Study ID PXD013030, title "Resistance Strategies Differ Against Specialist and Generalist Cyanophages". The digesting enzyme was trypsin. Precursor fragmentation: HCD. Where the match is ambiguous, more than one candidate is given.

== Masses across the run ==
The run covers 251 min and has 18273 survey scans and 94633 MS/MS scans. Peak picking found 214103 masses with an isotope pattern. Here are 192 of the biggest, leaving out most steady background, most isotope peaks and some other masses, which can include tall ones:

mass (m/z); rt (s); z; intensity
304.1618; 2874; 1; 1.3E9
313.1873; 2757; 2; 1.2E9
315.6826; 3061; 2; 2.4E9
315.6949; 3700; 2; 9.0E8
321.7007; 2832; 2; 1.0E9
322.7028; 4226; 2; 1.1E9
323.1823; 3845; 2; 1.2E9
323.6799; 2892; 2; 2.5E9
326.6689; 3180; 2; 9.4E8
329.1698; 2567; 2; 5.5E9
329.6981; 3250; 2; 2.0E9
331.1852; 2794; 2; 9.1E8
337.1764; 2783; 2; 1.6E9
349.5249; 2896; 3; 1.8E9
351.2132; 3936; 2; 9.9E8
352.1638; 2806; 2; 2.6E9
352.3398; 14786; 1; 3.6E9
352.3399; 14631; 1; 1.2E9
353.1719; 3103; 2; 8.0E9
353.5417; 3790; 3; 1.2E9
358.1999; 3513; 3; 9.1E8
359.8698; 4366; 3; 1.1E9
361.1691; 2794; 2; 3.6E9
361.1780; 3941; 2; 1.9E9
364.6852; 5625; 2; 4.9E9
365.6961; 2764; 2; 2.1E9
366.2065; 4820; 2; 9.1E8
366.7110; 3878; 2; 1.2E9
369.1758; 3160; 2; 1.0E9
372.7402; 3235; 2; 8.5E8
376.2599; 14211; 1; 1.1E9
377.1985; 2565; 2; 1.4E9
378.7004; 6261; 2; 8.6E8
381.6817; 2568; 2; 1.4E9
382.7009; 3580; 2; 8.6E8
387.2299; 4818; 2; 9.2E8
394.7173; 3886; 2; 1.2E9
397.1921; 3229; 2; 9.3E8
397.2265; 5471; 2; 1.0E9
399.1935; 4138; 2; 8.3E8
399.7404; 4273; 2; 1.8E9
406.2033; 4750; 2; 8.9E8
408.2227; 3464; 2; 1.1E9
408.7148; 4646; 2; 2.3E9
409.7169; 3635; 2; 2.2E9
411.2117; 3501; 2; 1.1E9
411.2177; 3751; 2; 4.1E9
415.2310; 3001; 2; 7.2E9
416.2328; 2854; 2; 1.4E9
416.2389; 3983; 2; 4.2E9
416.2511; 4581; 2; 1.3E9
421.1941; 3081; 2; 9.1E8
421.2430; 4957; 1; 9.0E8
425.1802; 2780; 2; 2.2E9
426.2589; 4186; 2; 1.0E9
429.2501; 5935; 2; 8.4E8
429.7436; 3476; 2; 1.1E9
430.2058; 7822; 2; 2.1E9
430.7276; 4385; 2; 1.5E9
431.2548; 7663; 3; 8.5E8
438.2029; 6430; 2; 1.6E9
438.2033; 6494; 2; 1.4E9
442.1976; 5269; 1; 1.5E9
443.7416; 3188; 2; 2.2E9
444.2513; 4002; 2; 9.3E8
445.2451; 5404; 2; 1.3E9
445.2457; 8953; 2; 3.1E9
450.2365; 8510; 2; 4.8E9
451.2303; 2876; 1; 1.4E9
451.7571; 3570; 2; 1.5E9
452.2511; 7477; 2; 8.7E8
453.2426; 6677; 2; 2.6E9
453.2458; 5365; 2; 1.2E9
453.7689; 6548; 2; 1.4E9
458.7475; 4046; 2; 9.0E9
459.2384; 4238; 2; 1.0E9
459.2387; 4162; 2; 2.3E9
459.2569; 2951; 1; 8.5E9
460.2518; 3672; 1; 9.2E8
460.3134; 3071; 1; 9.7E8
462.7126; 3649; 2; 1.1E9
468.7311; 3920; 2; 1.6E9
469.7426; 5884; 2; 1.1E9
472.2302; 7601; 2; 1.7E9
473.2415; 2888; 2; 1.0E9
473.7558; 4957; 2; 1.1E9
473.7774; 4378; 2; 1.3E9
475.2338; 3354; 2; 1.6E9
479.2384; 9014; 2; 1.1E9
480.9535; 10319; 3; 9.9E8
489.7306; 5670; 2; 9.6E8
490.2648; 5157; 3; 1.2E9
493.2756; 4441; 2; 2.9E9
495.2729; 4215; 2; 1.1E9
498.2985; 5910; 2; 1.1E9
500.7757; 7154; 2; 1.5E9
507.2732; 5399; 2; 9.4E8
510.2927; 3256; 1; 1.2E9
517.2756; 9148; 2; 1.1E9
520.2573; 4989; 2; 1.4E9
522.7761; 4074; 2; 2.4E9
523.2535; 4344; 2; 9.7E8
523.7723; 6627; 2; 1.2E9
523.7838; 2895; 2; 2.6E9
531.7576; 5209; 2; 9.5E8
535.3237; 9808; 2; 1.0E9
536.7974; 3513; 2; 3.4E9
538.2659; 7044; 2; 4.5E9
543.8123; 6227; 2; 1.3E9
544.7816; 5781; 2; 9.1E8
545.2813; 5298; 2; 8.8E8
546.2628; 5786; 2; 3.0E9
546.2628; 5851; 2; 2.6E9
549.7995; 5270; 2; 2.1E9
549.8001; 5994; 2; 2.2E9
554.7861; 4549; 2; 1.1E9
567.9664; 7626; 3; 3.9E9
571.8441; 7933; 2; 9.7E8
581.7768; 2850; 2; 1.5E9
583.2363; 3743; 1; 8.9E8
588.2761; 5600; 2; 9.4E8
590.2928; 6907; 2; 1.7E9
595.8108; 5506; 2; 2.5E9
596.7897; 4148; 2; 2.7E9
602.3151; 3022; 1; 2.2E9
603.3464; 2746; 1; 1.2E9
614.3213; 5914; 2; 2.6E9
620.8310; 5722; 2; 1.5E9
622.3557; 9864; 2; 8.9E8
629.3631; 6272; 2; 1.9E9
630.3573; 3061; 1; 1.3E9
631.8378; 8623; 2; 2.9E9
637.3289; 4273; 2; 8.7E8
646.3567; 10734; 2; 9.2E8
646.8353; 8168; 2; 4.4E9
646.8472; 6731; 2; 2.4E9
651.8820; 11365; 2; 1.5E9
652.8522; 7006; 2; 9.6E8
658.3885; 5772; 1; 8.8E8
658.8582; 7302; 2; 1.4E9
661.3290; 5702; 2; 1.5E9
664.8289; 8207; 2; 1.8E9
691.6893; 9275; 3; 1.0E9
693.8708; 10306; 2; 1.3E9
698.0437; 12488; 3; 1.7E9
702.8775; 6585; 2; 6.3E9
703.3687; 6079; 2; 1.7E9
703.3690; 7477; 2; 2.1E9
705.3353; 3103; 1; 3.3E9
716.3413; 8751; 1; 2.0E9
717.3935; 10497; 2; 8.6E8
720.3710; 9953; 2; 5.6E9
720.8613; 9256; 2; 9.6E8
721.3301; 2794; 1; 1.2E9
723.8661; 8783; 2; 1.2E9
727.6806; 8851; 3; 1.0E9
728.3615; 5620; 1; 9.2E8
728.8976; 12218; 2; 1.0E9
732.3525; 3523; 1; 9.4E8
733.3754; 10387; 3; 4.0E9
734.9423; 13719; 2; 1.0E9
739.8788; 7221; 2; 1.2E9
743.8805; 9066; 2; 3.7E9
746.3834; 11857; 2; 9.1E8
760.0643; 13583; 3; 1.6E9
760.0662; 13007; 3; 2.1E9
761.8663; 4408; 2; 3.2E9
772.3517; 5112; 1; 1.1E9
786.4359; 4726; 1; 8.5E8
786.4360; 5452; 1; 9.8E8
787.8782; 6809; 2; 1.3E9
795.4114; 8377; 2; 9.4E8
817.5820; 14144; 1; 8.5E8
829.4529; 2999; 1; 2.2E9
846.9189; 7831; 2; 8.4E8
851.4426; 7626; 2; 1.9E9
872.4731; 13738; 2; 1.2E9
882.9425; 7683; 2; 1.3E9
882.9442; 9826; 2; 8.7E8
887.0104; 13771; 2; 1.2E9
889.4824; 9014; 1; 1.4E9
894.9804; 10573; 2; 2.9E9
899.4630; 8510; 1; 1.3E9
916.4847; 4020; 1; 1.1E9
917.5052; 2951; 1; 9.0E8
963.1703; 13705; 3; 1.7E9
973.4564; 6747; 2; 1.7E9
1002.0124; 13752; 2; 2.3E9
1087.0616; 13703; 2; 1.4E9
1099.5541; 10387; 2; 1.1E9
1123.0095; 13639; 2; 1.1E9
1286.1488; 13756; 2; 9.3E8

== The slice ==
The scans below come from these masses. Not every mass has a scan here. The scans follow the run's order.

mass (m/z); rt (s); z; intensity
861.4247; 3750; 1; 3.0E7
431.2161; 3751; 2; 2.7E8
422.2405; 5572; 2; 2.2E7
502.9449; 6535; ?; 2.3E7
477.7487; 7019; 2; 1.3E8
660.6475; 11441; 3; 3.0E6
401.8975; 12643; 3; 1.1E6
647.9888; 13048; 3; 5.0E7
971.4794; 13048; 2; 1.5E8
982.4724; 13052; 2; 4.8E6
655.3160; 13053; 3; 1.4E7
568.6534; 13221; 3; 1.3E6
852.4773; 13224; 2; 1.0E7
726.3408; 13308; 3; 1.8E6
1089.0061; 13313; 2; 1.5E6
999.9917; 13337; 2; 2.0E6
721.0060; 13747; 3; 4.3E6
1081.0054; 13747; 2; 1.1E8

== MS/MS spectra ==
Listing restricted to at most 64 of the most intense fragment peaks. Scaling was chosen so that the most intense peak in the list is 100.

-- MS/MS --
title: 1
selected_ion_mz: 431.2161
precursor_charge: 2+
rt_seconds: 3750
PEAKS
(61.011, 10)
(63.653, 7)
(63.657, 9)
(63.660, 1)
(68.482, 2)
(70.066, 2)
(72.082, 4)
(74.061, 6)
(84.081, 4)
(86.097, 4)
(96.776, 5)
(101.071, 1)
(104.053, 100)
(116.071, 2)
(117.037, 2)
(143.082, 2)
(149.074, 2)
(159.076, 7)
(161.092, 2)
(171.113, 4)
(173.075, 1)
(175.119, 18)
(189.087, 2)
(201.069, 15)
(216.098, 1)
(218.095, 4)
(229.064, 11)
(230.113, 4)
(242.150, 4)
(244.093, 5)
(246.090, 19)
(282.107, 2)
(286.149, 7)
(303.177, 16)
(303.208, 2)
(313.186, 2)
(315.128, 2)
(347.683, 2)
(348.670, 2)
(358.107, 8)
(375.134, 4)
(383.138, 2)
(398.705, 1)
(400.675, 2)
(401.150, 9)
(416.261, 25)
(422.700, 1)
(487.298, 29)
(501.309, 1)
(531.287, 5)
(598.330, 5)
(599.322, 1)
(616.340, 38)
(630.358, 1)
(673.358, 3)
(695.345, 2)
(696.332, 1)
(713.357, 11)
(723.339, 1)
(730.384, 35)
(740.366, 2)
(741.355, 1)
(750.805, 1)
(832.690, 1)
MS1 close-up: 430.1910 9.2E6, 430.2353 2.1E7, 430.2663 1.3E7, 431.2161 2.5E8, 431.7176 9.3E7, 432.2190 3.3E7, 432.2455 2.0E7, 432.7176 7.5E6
ID: MNEALQR
Confidence: 0.99
Also possible: none in contention
What each peak is:
86.097	imm L/I
101.071	imm Q
104.053	imm M
175.119	y1
216.098	int NE-CO
218.095	a2
229.064	b2-NH3
242.150	int LQ
244.093	int NE
246.090	b2
286.149	y2-NH3
303.177	y2
313.186	int ALQ
315.128	int NEA
358.107	b3-NH3
375.134	b3
416.261	y3
422.700	precursor-NH3 2+
487.298	y4
598.330	y5-H2O
616.340	y5
713.357	y6-NH3
730.384	y6

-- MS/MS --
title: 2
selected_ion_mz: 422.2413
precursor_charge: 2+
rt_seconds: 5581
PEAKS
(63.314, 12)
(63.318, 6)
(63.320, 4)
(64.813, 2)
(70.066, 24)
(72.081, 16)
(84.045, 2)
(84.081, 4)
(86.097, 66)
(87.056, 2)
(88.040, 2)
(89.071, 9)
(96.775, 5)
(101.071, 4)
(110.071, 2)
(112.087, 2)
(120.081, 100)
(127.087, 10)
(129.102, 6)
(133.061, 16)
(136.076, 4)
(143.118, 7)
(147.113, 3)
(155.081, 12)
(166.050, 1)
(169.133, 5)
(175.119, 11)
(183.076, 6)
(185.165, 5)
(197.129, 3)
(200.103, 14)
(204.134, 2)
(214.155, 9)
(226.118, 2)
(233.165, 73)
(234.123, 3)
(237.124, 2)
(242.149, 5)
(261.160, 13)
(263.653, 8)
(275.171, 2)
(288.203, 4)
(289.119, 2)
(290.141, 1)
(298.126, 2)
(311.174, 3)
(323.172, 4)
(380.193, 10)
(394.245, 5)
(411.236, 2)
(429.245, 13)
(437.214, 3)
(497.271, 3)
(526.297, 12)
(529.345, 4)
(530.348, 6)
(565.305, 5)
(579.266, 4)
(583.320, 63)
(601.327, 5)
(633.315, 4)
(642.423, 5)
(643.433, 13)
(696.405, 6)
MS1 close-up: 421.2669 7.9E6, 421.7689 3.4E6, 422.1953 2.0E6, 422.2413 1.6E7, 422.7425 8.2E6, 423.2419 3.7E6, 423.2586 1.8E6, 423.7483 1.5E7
ID: FLGPPGAGK
Confidence: 0.99
Also possible: none in contention
What each peak is:
70.066	imm P
84.081	imm K-NH3
86.097	imm L/I
120.081	imm F
127.087	int GP-CO
129.102	y1-H2O
147.113	y1
155.081	int GP
204.134	y2
226.118	int PGA
233.165	a2
261.160	b2
263.653	y6 2+
275.171	y3
323.172	int PPGA
380.193	int PPGAG
429.245	y5
526.297	y6
583.320	y7
696.405	y8

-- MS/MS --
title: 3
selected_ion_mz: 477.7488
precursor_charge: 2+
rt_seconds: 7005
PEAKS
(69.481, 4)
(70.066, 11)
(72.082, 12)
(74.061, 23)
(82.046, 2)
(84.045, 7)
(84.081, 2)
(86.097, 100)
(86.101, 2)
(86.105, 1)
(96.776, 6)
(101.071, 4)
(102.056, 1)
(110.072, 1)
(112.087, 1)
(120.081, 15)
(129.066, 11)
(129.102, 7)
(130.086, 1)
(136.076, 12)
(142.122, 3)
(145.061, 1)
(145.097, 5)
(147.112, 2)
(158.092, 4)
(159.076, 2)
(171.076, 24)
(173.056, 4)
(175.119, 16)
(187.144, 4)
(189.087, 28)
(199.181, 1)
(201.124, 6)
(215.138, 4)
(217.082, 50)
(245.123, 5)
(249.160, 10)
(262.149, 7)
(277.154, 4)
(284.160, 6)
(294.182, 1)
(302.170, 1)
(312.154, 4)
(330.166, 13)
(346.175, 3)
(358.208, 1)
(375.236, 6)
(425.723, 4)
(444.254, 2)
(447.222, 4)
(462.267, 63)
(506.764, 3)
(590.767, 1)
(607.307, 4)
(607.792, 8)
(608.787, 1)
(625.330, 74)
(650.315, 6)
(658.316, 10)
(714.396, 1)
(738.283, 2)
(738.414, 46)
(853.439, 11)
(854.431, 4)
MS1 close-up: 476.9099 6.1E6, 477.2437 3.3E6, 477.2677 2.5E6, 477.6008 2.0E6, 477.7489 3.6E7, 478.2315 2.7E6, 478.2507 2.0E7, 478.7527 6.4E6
ID: TDLYSLSR
Confidence: 0.99
Also possible: none in contention
What each peak is:
74.061	a1
86.097	imm L/I
112.087	imm R-NH3
136.076	imm Y
158.092	y1-NH3
175.119	y1
189.087	a2
201.124	int SL
217.082	b2
245.123	y2-NH3
249.160	int LY-CO
262.149	y2
277.154	int LY
302.170	a3
312.154	b3-H2O
330.166	b3
358.208	y3-NH3
375.236	y3
444.254	y4-H2O
462.267	y4
625.330	y5
738.414	y6
853.439	y7

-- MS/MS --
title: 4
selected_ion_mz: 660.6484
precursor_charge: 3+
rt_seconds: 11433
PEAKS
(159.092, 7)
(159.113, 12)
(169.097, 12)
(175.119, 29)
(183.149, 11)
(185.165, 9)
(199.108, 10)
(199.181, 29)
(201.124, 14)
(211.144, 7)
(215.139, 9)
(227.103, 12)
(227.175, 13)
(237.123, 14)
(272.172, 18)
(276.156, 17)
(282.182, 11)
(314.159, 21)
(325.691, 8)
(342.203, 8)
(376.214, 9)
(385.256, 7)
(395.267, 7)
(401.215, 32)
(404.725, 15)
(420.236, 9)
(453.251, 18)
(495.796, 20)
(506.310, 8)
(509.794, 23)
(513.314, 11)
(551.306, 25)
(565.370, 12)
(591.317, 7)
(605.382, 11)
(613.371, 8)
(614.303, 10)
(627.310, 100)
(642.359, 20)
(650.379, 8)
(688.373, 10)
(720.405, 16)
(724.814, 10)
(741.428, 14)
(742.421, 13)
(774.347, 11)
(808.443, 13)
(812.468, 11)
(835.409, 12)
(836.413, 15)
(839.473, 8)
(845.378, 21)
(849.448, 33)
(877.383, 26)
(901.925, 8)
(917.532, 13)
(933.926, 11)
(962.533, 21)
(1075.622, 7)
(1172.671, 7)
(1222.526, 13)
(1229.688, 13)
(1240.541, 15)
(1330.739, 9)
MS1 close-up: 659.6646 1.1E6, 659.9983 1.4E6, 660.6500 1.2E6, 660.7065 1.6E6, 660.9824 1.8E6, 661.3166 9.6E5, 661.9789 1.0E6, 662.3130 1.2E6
ID: ILDLM(+15.99)DAVDESIPEPER with a sodium ion in place of a proton (+21.982 Da) (unlocalised)
Confidence: 0.40
Also possible: none in contention
What each peak is:
175.119	y1
199.181	a2
227.175	b2
314.159	y5 2+
342.203	b3
401.215	y3
627.310	y5
845.378	y15-CH4SO 2+
877.383	y15 2+
901.925	y16-CH4SO 2+
933.926	y16 2+
1222.526	b11-H2O
1240.541	b11

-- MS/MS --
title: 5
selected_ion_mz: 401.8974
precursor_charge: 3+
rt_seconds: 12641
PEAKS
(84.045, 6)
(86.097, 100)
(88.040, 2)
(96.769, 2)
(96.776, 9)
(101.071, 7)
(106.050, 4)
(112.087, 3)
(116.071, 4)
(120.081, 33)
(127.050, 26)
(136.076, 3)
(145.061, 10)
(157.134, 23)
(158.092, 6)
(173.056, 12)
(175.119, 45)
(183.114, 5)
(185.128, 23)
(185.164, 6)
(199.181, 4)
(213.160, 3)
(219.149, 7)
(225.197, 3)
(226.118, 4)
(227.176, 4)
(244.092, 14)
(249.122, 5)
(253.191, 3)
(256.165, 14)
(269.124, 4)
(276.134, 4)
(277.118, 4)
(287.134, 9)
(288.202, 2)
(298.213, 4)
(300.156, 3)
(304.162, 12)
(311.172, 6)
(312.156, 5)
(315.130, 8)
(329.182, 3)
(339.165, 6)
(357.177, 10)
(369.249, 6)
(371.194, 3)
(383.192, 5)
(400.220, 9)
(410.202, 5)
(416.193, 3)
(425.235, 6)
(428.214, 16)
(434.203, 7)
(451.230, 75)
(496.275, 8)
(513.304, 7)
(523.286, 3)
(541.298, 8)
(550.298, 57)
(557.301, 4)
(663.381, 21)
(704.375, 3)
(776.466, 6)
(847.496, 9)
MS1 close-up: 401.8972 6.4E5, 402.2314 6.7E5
ID: unassigned

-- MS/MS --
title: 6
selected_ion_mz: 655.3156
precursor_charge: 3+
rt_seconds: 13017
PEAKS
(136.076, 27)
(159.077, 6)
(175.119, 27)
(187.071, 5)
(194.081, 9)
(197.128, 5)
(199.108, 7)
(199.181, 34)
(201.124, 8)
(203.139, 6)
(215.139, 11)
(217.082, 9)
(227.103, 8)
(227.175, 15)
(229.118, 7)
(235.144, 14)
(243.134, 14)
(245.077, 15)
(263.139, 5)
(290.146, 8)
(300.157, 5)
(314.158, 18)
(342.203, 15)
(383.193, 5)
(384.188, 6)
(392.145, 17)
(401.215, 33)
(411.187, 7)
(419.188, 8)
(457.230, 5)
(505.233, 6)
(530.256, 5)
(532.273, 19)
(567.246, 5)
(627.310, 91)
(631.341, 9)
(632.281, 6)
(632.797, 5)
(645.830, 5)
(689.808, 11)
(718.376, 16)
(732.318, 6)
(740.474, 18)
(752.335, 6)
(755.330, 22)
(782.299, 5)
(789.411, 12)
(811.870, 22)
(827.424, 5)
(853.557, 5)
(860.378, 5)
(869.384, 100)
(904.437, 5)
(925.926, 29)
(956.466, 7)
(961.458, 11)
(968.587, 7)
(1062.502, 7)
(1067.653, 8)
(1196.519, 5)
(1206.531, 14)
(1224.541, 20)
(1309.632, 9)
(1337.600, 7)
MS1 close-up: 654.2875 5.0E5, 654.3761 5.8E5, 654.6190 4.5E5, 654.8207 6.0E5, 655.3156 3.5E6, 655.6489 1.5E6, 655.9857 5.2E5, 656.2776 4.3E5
ID: ILDLMDAVDESIPEPER + a sodium ion in place of a proton (+21.982 Da) (site open)
Confidence: 0.90
Also possible: none in contention
What each peak is:
175.119	y1
199.108	int PE-CO
199.181	a2
201.124	int SI
217.082	int ES
227.103	int PE
227.175	b2
229.118	int LD
245.077	int DE
314.158	y5 2+
342.203	b3
384.188	y3-NH3
401.215	y3
530.256	y4
627.310	y5
689.808	y12 2+
755.330	y13 2+
811.870	y14 2+
827.424	y7
860.378	y15-H2O 2+
869.384	y15 2+
925.926	y16 2+
956.466	y8
1206.531	b11-H2O
1224.541	b11

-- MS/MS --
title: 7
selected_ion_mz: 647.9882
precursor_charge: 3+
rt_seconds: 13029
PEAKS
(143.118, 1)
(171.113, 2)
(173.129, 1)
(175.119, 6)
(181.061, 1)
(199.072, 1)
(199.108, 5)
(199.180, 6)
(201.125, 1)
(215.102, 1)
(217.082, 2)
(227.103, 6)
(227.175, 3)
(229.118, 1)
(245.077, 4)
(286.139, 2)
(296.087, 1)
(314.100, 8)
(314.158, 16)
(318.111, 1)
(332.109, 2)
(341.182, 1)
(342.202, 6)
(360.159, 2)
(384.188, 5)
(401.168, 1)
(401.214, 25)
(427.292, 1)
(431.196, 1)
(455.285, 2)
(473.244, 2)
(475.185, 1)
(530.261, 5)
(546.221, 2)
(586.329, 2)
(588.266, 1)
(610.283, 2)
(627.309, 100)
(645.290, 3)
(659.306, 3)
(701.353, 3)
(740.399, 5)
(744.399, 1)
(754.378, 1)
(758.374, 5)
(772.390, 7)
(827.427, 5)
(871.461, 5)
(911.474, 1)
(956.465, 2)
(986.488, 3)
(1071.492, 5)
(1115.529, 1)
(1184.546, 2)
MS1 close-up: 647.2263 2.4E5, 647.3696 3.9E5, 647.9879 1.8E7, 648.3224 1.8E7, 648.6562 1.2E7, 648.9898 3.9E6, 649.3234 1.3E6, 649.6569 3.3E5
Relative to scan 6, the neutral mass is about 21.98 Da lighter. Recurring here: that scan's b3, y1, y3, y4, y5, y5 2+, y7 and y8.
ID: ILDLMDAVDESIPEPER
Confidence: 0.99
Also possible: none in contention
What each peak is:
143.118	int AV-CO
171.113	int AV
173.129	int SI-CO
175.119	y1
199.072	int ES-H2O
199.108	int PE-CO
199.180	a2
201.125	int SI
215.102	int VD
217.082	int ES
227.103	int PE
227.175	b2
229.118	int LD
245.077	int DE
286.139	int DAV
314.100	int DES-H2O
314.158	y5 2+
318.111	int MDA
332.109	int DES
342.202	b3
360.159	int DLM
384.188	y3-NH3
401.168	int DAVD
401.214	y3
427.292	a4
431.196	int LMDA
455.285	b4
473.244	int LDLM
475.185	int DLMD
530.261	y4
586.329	b5
610.283	y5-NH3
627.309	y5
701.353	b6
740.399	y6
744.399	a7
754.378	b7-H2O
772.390	b7
827.427	y7
871.461	b8
956.465	y8
986.488	b9
1071.492	y9
1115.529	b10
1184.546	b11-H2O

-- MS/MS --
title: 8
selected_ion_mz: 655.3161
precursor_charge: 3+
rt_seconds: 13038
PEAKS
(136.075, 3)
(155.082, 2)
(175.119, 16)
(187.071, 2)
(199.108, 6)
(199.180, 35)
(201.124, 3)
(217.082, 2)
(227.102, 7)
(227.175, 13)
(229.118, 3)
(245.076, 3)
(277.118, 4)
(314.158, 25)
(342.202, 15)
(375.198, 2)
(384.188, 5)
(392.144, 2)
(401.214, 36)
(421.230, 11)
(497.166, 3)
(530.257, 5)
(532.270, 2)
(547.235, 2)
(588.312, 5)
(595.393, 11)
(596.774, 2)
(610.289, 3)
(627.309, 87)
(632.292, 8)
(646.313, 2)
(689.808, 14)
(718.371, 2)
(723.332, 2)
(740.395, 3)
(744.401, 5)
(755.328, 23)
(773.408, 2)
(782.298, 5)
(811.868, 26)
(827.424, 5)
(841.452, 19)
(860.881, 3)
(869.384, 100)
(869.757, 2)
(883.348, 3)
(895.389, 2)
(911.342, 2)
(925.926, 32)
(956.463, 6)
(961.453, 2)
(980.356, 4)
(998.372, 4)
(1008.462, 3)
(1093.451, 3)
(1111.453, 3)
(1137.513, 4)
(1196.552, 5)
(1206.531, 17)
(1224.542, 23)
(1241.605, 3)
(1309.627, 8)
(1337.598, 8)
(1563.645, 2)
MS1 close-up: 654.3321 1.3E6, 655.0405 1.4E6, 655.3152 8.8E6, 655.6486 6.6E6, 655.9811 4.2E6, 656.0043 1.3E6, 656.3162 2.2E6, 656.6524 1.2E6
The same precursor as scan 6 and at about the same time. A modification may sit on another residue here, which would move the fragments between the two sites. The peaks in common include that scan's y5 2+, y7, y8, y12 2+, y13 2+, y14 2+, y15 2+ and y16 2+.
ID: ILDLMDAVDESIPEPER with a sodium ion in place of a proton (+21.982 Da) (unlocalised)
Confidence: 0.90
Also possible: none in contention
What each peak is:
175.119	y1
187.071	int DA
199.108	int PE-CO
199.180	a2
201.124	int SI
217.082	int ES
227.102	int PE
227.175	b2
229.118	int LD
314.158	y5 2+
342.202	b3
384.188	y3-NH3
401.214	y3
530.257	y4
596.774	y10 2+
627.309	y5
632.292	y11 2+
689.808	y12 2+
740.395	y6
755.328	y13 2+
811.868	y14 2+
827.424	y7
869.384	y15 2+
925.926	y16 2+
956.463	y8
1008.462	b9
1137.513	b10
1196.552	a11
1206.531	b11-H2O
1224.542	b11

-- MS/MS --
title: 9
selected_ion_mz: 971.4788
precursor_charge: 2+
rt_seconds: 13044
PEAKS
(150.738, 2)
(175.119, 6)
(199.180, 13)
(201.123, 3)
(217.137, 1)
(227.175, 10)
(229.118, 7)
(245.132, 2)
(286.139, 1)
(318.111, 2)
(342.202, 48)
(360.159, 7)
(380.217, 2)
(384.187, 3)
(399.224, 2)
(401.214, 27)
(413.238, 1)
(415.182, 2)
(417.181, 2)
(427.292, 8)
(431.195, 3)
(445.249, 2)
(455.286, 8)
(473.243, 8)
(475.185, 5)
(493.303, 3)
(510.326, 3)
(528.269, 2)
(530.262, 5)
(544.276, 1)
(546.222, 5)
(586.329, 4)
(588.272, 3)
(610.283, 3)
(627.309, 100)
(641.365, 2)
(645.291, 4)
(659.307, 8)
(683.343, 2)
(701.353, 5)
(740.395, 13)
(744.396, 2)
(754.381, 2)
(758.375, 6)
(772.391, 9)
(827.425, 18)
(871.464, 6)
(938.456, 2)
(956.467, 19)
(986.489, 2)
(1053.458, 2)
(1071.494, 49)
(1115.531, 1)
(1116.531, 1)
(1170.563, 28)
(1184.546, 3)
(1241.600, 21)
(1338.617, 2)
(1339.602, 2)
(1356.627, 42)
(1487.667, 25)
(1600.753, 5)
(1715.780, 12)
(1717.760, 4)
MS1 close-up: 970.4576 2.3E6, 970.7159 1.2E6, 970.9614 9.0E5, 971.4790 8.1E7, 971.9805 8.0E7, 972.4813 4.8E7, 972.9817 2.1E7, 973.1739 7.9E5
The same neutral mass as scan 7, at another charge and at about the same time. The peaks in common include that scan's y1, y3, y4, y5, y6, y7, y8 and y9.
ID: ILDLMDAVDESIPEPER
Confidence: 0.99
Also possible: none in contention
What each peak is:
175.119	y1
199.180	a2
201.123	int SI
217.137	int LM-CO
227.175	b2
229.118	int LD
245.132	int LM
286.139	int DAV
318.111	int MDA
342.202	b3
360.159	int DLM
384.187	y3-NH3
401.214	y3
415.182	int AVDE
417.181	int MDAV
427.292	a4
431.195	int LMDA
455.286	b4
473.243	int LDLM
475.185	int DLMD
530.262	y4
586.329	b5
610.283	y5-NH3
627.309	y5
683.343	b6-H2O
701.353	b6
740.395	y6
744.396	a7
754.381	b7-H2O
772.391	b7
827.425	y7
871.464	b8
938.456	y8-H2O
956.467	y8
986.489	b9
1071.494	y9
1115.531	b10
1116.531	b10 isotope
1170.563	y10
1184.546	b11-H2O
1241.600	y11
1338.617	y12-H2O
1339.602	y12-NH3
1356.627	y12
1487.667	y13
1600.753	y14
1715.780	y15

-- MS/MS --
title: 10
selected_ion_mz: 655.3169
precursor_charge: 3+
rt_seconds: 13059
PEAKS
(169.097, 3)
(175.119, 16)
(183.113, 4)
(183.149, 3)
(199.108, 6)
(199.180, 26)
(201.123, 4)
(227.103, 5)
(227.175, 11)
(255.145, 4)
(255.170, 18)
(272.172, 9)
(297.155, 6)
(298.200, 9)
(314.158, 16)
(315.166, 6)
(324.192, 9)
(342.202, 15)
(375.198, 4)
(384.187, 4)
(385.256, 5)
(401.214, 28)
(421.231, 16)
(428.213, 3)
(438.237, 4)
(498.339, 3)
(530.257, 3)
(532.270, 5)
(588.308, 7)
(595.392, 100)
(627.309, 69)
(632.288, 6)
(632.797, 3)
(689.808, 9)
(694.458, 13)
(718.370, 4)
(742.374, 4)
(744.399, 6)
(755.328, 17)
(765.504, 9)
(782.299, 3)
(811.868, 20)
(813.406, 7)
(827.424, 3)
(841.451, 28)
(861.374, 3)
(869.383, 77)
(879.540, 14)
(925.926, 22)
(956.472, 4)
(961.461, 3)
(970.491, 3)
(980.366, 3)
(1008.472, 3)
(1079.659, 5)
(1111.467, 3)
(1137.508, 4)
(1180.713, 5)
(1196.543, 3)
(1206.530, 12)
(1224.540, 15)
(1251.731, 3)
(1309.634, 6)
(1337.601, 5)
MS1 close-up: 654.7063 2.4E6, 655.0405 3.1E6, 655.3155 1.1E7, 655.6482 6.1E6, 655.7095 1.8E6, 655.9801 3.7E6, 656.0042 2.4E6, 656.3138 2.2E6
The same precursor as scan 8 and at about the same time. Shared peaks include that scan's y7, y8, y11 2+, y12 2+, y13 2+, y14 2+, y15 2+ and y16 2+.
ID: ILDLMDAVDESIPEPER, carrying a sodium ion in place of a proton (+21.982 Da) at an undetermined site
Confidence: 0.90
Also possible: none in contention
What each peak is:
175.119	y1
183.113	int SI-H2O
199.108	int PE-CO
199.180	a2
201.123	int SI
227.103	int PE
227.175	b2
314.158	y5 2+
324.192	b3-H2O
342.202	b3
384.187	y3-NH3
401.214	y3
530.257	y4
627.309	y5
632.288	y11 2+
689.808	y12 2+
755.328	y13 2+
811.868	y14 2+
827.424	y7
869.383	y15 2+
925.926	y16 2+
956.472	y8
1008.472	b9
1137.508	b10
1196.543	a11
1206.530	b11-H2O
1224.540	b11

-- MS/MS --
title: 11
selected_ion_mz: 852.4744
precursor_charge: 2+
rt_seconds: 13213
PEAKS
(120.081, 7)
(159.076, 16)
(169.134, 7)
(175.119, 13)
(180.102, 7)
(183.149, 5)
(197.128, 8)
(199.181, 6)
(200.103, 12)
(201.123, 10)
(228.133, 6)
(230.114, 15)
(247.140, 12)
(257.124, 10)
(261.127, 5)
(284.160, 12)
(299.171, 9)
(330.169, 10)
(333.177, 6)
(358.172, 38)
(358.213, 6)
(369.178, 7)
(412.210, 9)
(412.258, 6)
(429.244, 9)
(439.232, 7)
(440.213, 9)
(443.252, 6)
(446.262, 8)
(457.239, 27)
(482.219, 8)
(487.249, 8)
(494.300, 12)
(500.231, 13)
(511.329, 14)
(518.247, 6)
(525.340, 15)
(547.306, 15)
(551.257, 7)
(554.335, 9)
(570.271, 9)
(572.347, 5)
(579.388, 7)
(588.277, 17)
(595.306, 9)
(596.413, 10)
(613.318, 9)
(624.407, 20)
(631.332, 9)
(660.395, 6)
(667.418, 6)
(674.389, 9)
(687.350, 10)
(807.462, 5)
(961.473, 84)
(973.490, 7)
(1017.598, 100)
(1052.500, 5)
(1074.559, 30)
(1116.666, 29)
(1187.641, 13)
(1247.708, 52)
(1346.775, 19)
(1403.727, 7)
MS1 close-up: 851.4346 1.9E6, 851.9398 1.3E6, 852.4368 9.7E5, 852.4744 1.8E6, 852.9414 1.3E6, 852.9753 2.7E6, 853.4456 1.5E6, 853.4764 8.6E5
ID: TGAQVMVPLFITIGEK
Confidence: 0.99
Also possible: none in contention
What each peak is:
120.081	imm F
159.076	b2
169.134	int VP-CO
197.128	int VP
200.103	int AQ
228.133	int QV
230.114	b3
257.124	int GAQ
299.171	int AQV
333.177	y3
358.172	b4
358.213	int PLF
429.244	a5
439.232	b5-H2O
440.213	b5-NH3
446.262	y4
457.239	b5
547.306	y5
570.271	b6-H2O
572.347	int PLFIT
588.277	b6
660.395	y6
687.350	b7
807.462	y7
1017.598	y9
1116.666	y10
1247.708	y11
1346.775	y12

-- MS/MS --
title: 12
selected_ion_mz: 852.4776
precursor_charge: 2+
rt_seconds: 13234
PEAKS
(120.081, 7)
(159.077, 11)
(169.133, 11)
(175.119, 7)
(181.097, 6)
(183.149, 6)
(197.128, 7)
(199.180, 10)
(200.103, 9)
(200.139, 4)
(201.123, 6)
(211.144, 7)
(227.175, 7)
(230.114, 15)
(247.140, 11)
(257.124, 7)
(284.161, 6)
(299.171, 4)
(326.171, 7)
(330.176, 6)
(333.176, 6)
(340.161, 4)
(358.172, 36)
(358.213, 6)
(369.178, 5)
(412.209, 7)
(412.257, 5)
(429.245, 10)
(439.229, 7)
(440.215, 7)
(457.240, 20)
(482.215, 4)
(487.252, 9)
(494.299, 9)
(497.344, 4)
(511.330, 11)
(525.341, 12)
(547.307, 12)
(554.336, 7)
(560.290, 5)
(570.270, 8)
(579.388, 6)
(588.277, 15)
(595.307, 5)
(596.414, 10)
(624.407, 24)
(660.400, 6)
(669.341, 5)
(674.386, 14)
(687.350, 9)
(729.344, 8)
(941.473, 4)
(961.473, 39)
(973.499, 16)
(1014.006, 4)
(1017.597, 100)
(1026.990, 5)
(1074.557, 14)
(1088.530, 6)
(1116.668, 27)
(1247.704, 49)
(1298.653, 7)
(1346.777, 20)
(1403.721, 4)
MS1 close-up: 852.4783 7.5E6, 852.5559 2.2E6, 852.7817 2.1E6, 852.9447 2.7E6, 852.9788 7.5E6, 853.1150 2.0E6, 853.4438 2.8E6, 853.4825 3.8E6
The same precursor as scan 11 and at about the same time. Shared peaks include that scan's b6, b7, y3, y5, y9, y10, y11 and y12.
ID: TGAQVMVPLFITIGEK
Confidence: 0.99
Also possible: none in contention
What each peak is:
120.081	imm F
159.077	b2
169.133	int VP-CO
183.149	int PL-CO
197.128	int VP
200.103	int AQ
211.144	int PL
230.114	b3
257.124	int GAQ
299.171	int AQV
330.176	a4
333.176	y3
340.161	b4-H2O
358.172	b4
358.213	int PLF
429.245	a5
439.229	b5-H2O
440.215	b5-NH3
457.240	b5
547.307	y5
560.290	a6
570.270	b6-H2O
588.277	b6
669.341	b7-H2O
687.350	b7
1017.597	y9
1116.668	y10
1247.704	y11
1346.777	y12

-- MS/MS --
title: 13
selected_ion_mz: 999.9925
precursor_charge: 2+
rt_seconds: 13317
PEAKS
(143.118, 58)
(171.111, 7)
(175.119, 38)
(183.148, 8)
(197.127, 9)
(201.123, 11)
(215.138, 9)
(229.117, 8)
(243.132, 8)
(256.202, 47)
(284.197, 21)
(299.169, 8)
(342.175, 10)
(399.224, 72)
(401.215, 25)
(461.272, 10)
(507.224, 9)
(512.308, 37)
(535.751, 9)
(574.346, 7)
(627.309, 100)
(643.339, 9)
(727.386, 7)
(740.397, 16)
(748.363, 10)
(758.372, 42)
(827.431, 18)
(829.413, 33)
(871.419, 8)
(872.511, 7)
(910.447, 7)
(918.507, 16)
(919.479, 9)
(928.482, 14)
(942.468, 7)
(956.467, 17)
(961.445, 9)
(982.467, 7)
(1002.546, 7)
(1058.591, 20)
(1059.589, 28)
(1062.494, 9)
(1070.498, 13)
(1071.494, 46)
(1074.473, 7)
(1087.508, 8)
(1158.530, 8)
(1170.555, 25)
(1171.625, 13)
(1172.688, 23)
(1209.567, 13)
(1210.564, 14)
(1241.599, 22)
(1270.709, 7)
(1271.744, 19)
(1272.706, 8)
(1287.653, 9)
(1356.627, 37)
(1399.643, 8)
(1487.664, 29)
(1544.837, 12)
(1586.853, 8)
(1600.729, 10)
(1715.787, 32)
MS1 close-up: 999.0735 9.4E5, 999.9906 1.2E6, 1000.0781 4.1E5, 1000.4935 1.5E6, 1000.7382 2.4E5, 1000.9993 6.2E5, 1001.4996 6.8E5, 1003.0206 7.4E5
Against scan 9, this peptide measures about 57.03 Da heavier. Recurring here: that scan's y7, y8, y9, y10, y11, y12, y13 and y15. Shifted by that mass: that scan's b2 to 284.197, b3 to 399.224, b4 to 512.308, b6 to 758.372, b7 to 829.413.
ID: (+57.02)-ILDLMDAVDESIPEPER
Confidence: 0.90
Also possible: none in contention
What each peak is:
143.118	a1
171.111	b1
175.119	y1
201.123	int SI
229.117	int LD
256.202	a2
284.197	b2
399.224	b3
401.215	y3
512.308	b4
627.309	y5
643.339	b5
740.397	y6
758.372	b6
827.431	y7
829.413	b7
928.482	b8
956.467	y8
1071.494	y9
1170.555	y10
1241.599	y11
1356.627	y12
1487.664	y13
1715.787	y15

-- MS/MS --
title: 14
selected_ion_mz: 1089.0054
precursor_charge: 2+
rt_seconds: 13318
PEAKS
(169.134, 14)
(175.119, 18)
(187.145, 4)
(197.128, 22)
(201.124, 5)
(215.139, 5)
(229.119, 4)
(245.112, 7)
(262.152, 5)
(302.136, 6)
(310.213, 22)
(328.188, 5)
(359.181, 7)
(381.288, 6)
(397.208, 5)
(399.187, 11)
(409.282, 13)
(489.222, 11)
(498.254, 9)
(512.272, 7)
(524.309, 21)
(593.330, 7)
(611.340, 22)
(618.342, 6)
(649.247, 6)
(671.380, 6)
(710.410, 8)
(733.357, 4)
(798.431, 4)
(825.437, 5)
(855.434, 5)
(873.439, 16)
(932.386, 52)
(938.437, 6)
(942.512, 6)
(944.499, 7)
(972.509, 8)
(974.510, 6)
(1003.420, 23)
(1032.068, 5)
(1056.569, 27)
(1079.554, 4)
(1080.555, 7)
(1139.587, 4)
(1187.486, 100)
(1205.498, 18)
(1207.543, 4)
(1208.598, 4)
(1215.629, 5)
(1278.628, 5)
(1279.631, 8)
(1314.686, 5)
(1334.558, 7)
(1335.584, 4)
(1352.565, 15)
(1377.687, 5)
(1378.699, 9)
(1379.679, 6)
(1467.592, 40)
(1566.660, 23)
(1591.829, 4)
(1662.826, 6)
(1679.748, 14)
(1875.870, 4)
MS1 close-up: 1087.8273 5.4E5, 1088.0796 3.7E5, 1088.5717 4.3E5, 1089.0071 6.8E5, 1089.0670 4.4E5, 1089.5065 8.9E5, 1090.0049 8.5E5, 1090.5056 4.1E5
ID: SDVPVLVDFW(+15.99)APWC(+57.02)GPC(+57.02)R
Confidence: 0.90
Also possible: none in contention
What each peak is:
169.134	int VP-CO
175.119	y1
197.128	int VP
302.136	b3
310.213	int PVL
328.188	int LVD
399.187	b4
409.282	int VPVL
489.222	y4
498.254	b5
524.309	int PVLVD
593.330	b6-H2O
611.340	b6
649.247	y5
671.380	int PVLVDF
710.410	b7
825.437	b8
932.386	y7
938.437	y15 2+
972.509	b9
1003.420	y8
1205.498	y9
1352.565	y10
1467.592	y11
1566.660	y12
1679.748	y13
1875.870	y15

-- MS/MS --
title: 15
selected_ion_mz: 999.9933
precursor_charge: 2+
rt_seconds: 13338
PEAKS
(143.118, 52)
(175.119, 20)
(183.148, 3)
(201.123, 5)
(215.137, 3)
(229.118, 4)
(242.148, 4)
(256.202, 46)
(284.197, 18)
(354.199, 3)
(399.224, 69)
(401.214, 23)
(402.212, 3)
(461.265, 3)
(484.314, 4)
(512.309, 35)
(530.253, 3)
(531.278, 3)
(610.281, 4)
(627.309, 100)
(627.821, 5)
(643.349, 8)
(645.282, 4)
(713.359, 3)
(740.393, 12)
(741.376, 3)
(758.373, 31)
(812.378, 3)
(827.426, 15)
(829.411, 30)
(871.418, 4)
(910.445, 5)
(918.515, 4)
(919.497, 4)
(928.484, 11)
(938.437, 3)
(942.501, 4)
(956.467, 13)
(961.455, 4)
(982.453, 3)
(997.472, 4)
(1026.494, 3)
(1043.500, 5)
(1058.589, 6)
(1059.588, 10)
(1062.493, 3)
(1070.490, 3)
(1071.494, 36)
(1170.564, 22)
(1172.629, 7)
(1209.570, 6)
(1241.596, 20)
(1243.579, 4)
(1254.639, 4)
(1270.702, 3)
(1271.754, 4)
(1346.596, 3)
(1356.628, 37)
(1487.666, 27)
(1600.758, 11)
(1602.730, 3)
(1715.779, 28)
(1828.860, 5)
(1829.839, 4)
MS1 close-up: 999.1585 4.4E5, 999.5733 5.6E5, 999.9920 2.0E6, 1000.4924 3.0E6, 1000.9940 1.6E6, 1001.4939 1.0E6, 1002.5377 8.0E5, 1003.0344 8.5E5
The same precursor as scan 13 and at about the same time. The peaks in common include scan 13's y7, y8, y9, y10, y11, y12, y13 and y15.
ID: (+57.02)-ILDLMDAVDESIPEPER
Confidence: 0.90
Also possible: none in contention
What each peak is:
143.118	a1
175.119	y1
201.123	int SI
229.118	int LD
256.202	a2
284.197	b2
399.224	b3
401.214	y3
484.314	a4
512.309	b4
530.253	y4
610.281	y5-NH3
627.309	y5
643.349	b5
740.393	y6
758.373	b6
827.426	y7
829.411	b7
928.484	b8
956.467	y8
1043.500	b9
1071.494	y9
1170.564	y10
1241.596	y11
1356.628	y12
1487.666	y13
1600.758	y14
1715.779	y15
1828.860	y16

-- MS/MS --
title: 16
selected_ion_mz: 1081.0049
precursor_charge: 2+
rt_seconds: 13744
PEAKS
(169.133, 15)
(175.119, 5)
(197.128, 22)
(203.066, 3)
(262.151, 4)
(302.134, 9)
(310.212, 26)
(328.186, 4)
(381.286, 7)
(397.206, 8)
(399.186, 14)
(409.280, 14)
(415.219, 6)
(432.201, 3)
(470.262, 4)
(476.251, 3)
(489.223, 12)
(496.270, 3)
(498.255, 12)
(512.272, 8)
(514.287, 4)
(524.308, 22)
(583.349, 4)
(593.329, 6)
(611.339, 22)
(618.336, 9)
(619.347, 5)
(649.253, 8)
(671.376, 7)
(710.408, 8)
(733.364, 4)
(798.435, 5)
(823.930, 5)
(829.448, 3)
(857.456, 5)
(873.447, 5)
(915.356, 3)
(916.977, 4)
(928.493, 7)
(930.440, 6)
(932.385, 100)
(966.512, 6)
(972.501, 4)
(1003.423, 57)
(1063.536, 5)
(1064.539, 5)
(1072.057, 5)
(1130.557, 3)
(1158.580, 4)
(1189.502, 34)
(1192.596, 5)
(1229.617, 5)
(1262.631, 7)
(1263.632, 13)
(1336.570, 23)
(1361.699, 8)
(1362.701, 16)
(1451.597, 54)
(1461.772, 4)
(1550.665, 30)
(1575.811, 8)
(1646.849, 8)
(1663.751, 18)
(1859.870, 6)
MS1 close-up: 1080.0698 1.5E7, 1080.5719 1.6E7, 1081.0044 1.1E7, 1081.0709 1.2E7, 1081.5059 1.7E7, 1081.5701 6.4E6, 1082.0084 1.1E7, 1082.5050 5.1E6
Compared with scan 14, this peptide measures about 16.00 Da lighter. Shared peaks include that scan's b6, b7, b9, y1, y4, y5, y7 and y8. Moved by the same mass: that scan's y9 to 1189.502, y10 to 1336.570, y11 to 1451.597, y12 to 1550.665, y13 to 1663.751.
ID: SDVPVLVDFWAPWC(+57.02)GPC(+57.02)R
Confidence: 0.99
Also possible: none in contention
What each peak is:
169.133	int VP-CO
175.119	y1
197.128	int VP
203.066	b2
302.134	b3
310.212	int PVL
328.186	int LVD
399.186	b4
409.280	int VPVL
432.201	y3
470.262	a5
489.223	y4
498.255	b5
524.308	int PVLVD
583.349	a6
593.329	b6-H2O
611.339	b6
649.253	y5
671.376	int PVLVDF
710.408	b7
915.356	y7-NH3
930.440	y15 2+
932.385	y7
972.501	b9
1003.423	y8
1158.580	b10
1189.502	y9
1229.617	b11
1336.570	y10
1451.597	y11
1550.665	y12
1663.751	y13
1859.870	y15

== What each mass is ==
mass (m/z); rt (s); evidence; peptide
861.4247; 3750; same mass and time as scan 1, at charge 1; MNEALQR
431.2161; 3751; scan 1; MNEALQR
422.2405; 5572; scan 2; FLGPPGAGK
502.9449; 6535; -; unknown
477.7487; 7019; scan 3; TDLYSLSR
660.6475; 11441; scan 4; ILDLM(+15.99)DAVDESIPEPER plus a sodium ion in place of a proton (+21.982 Da), site not determined (only a guess)
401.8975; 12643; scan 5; unknown
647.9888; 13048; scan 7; ILDLMDAVDESIPEPER
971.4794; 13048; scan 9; ILDLMDAVDESIPEPER
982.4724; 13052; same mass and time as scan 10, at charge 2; ILDLMDAVDESIPEPER, carrying a sodium ion in place of a proton (+21.982 Da) at an undetermined site
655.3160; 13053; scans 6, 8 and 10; ILDLMDAVDESIPEPER, carrying a sodium ion in place of a proton (+21.982 Da) at an undetermined site
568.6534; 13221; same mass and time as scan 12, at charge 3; TGAQVMVPLFITIGEK
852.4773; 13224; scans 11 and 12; TGAQVMVPLFITIGEK
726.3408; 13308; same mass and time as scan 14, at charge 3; SDVPVLVDFW(+15.99)APWC(+57.02)GPC(+57.02)R
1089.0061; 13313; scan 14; SDVPVLVDFW(+15.99)APWC(+57.02)GPC(+57.02)R
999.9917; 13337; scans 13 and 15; (+57.02)-ILDLMDAVDESIPEPER
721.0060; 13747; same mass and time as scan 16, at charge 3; SDVPVLVDFWAPWC(+57.02)GPC(+57.02)R
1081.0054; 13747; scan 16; SDVPVLVDFWAPWC(+57.02)GPC(+57.02)R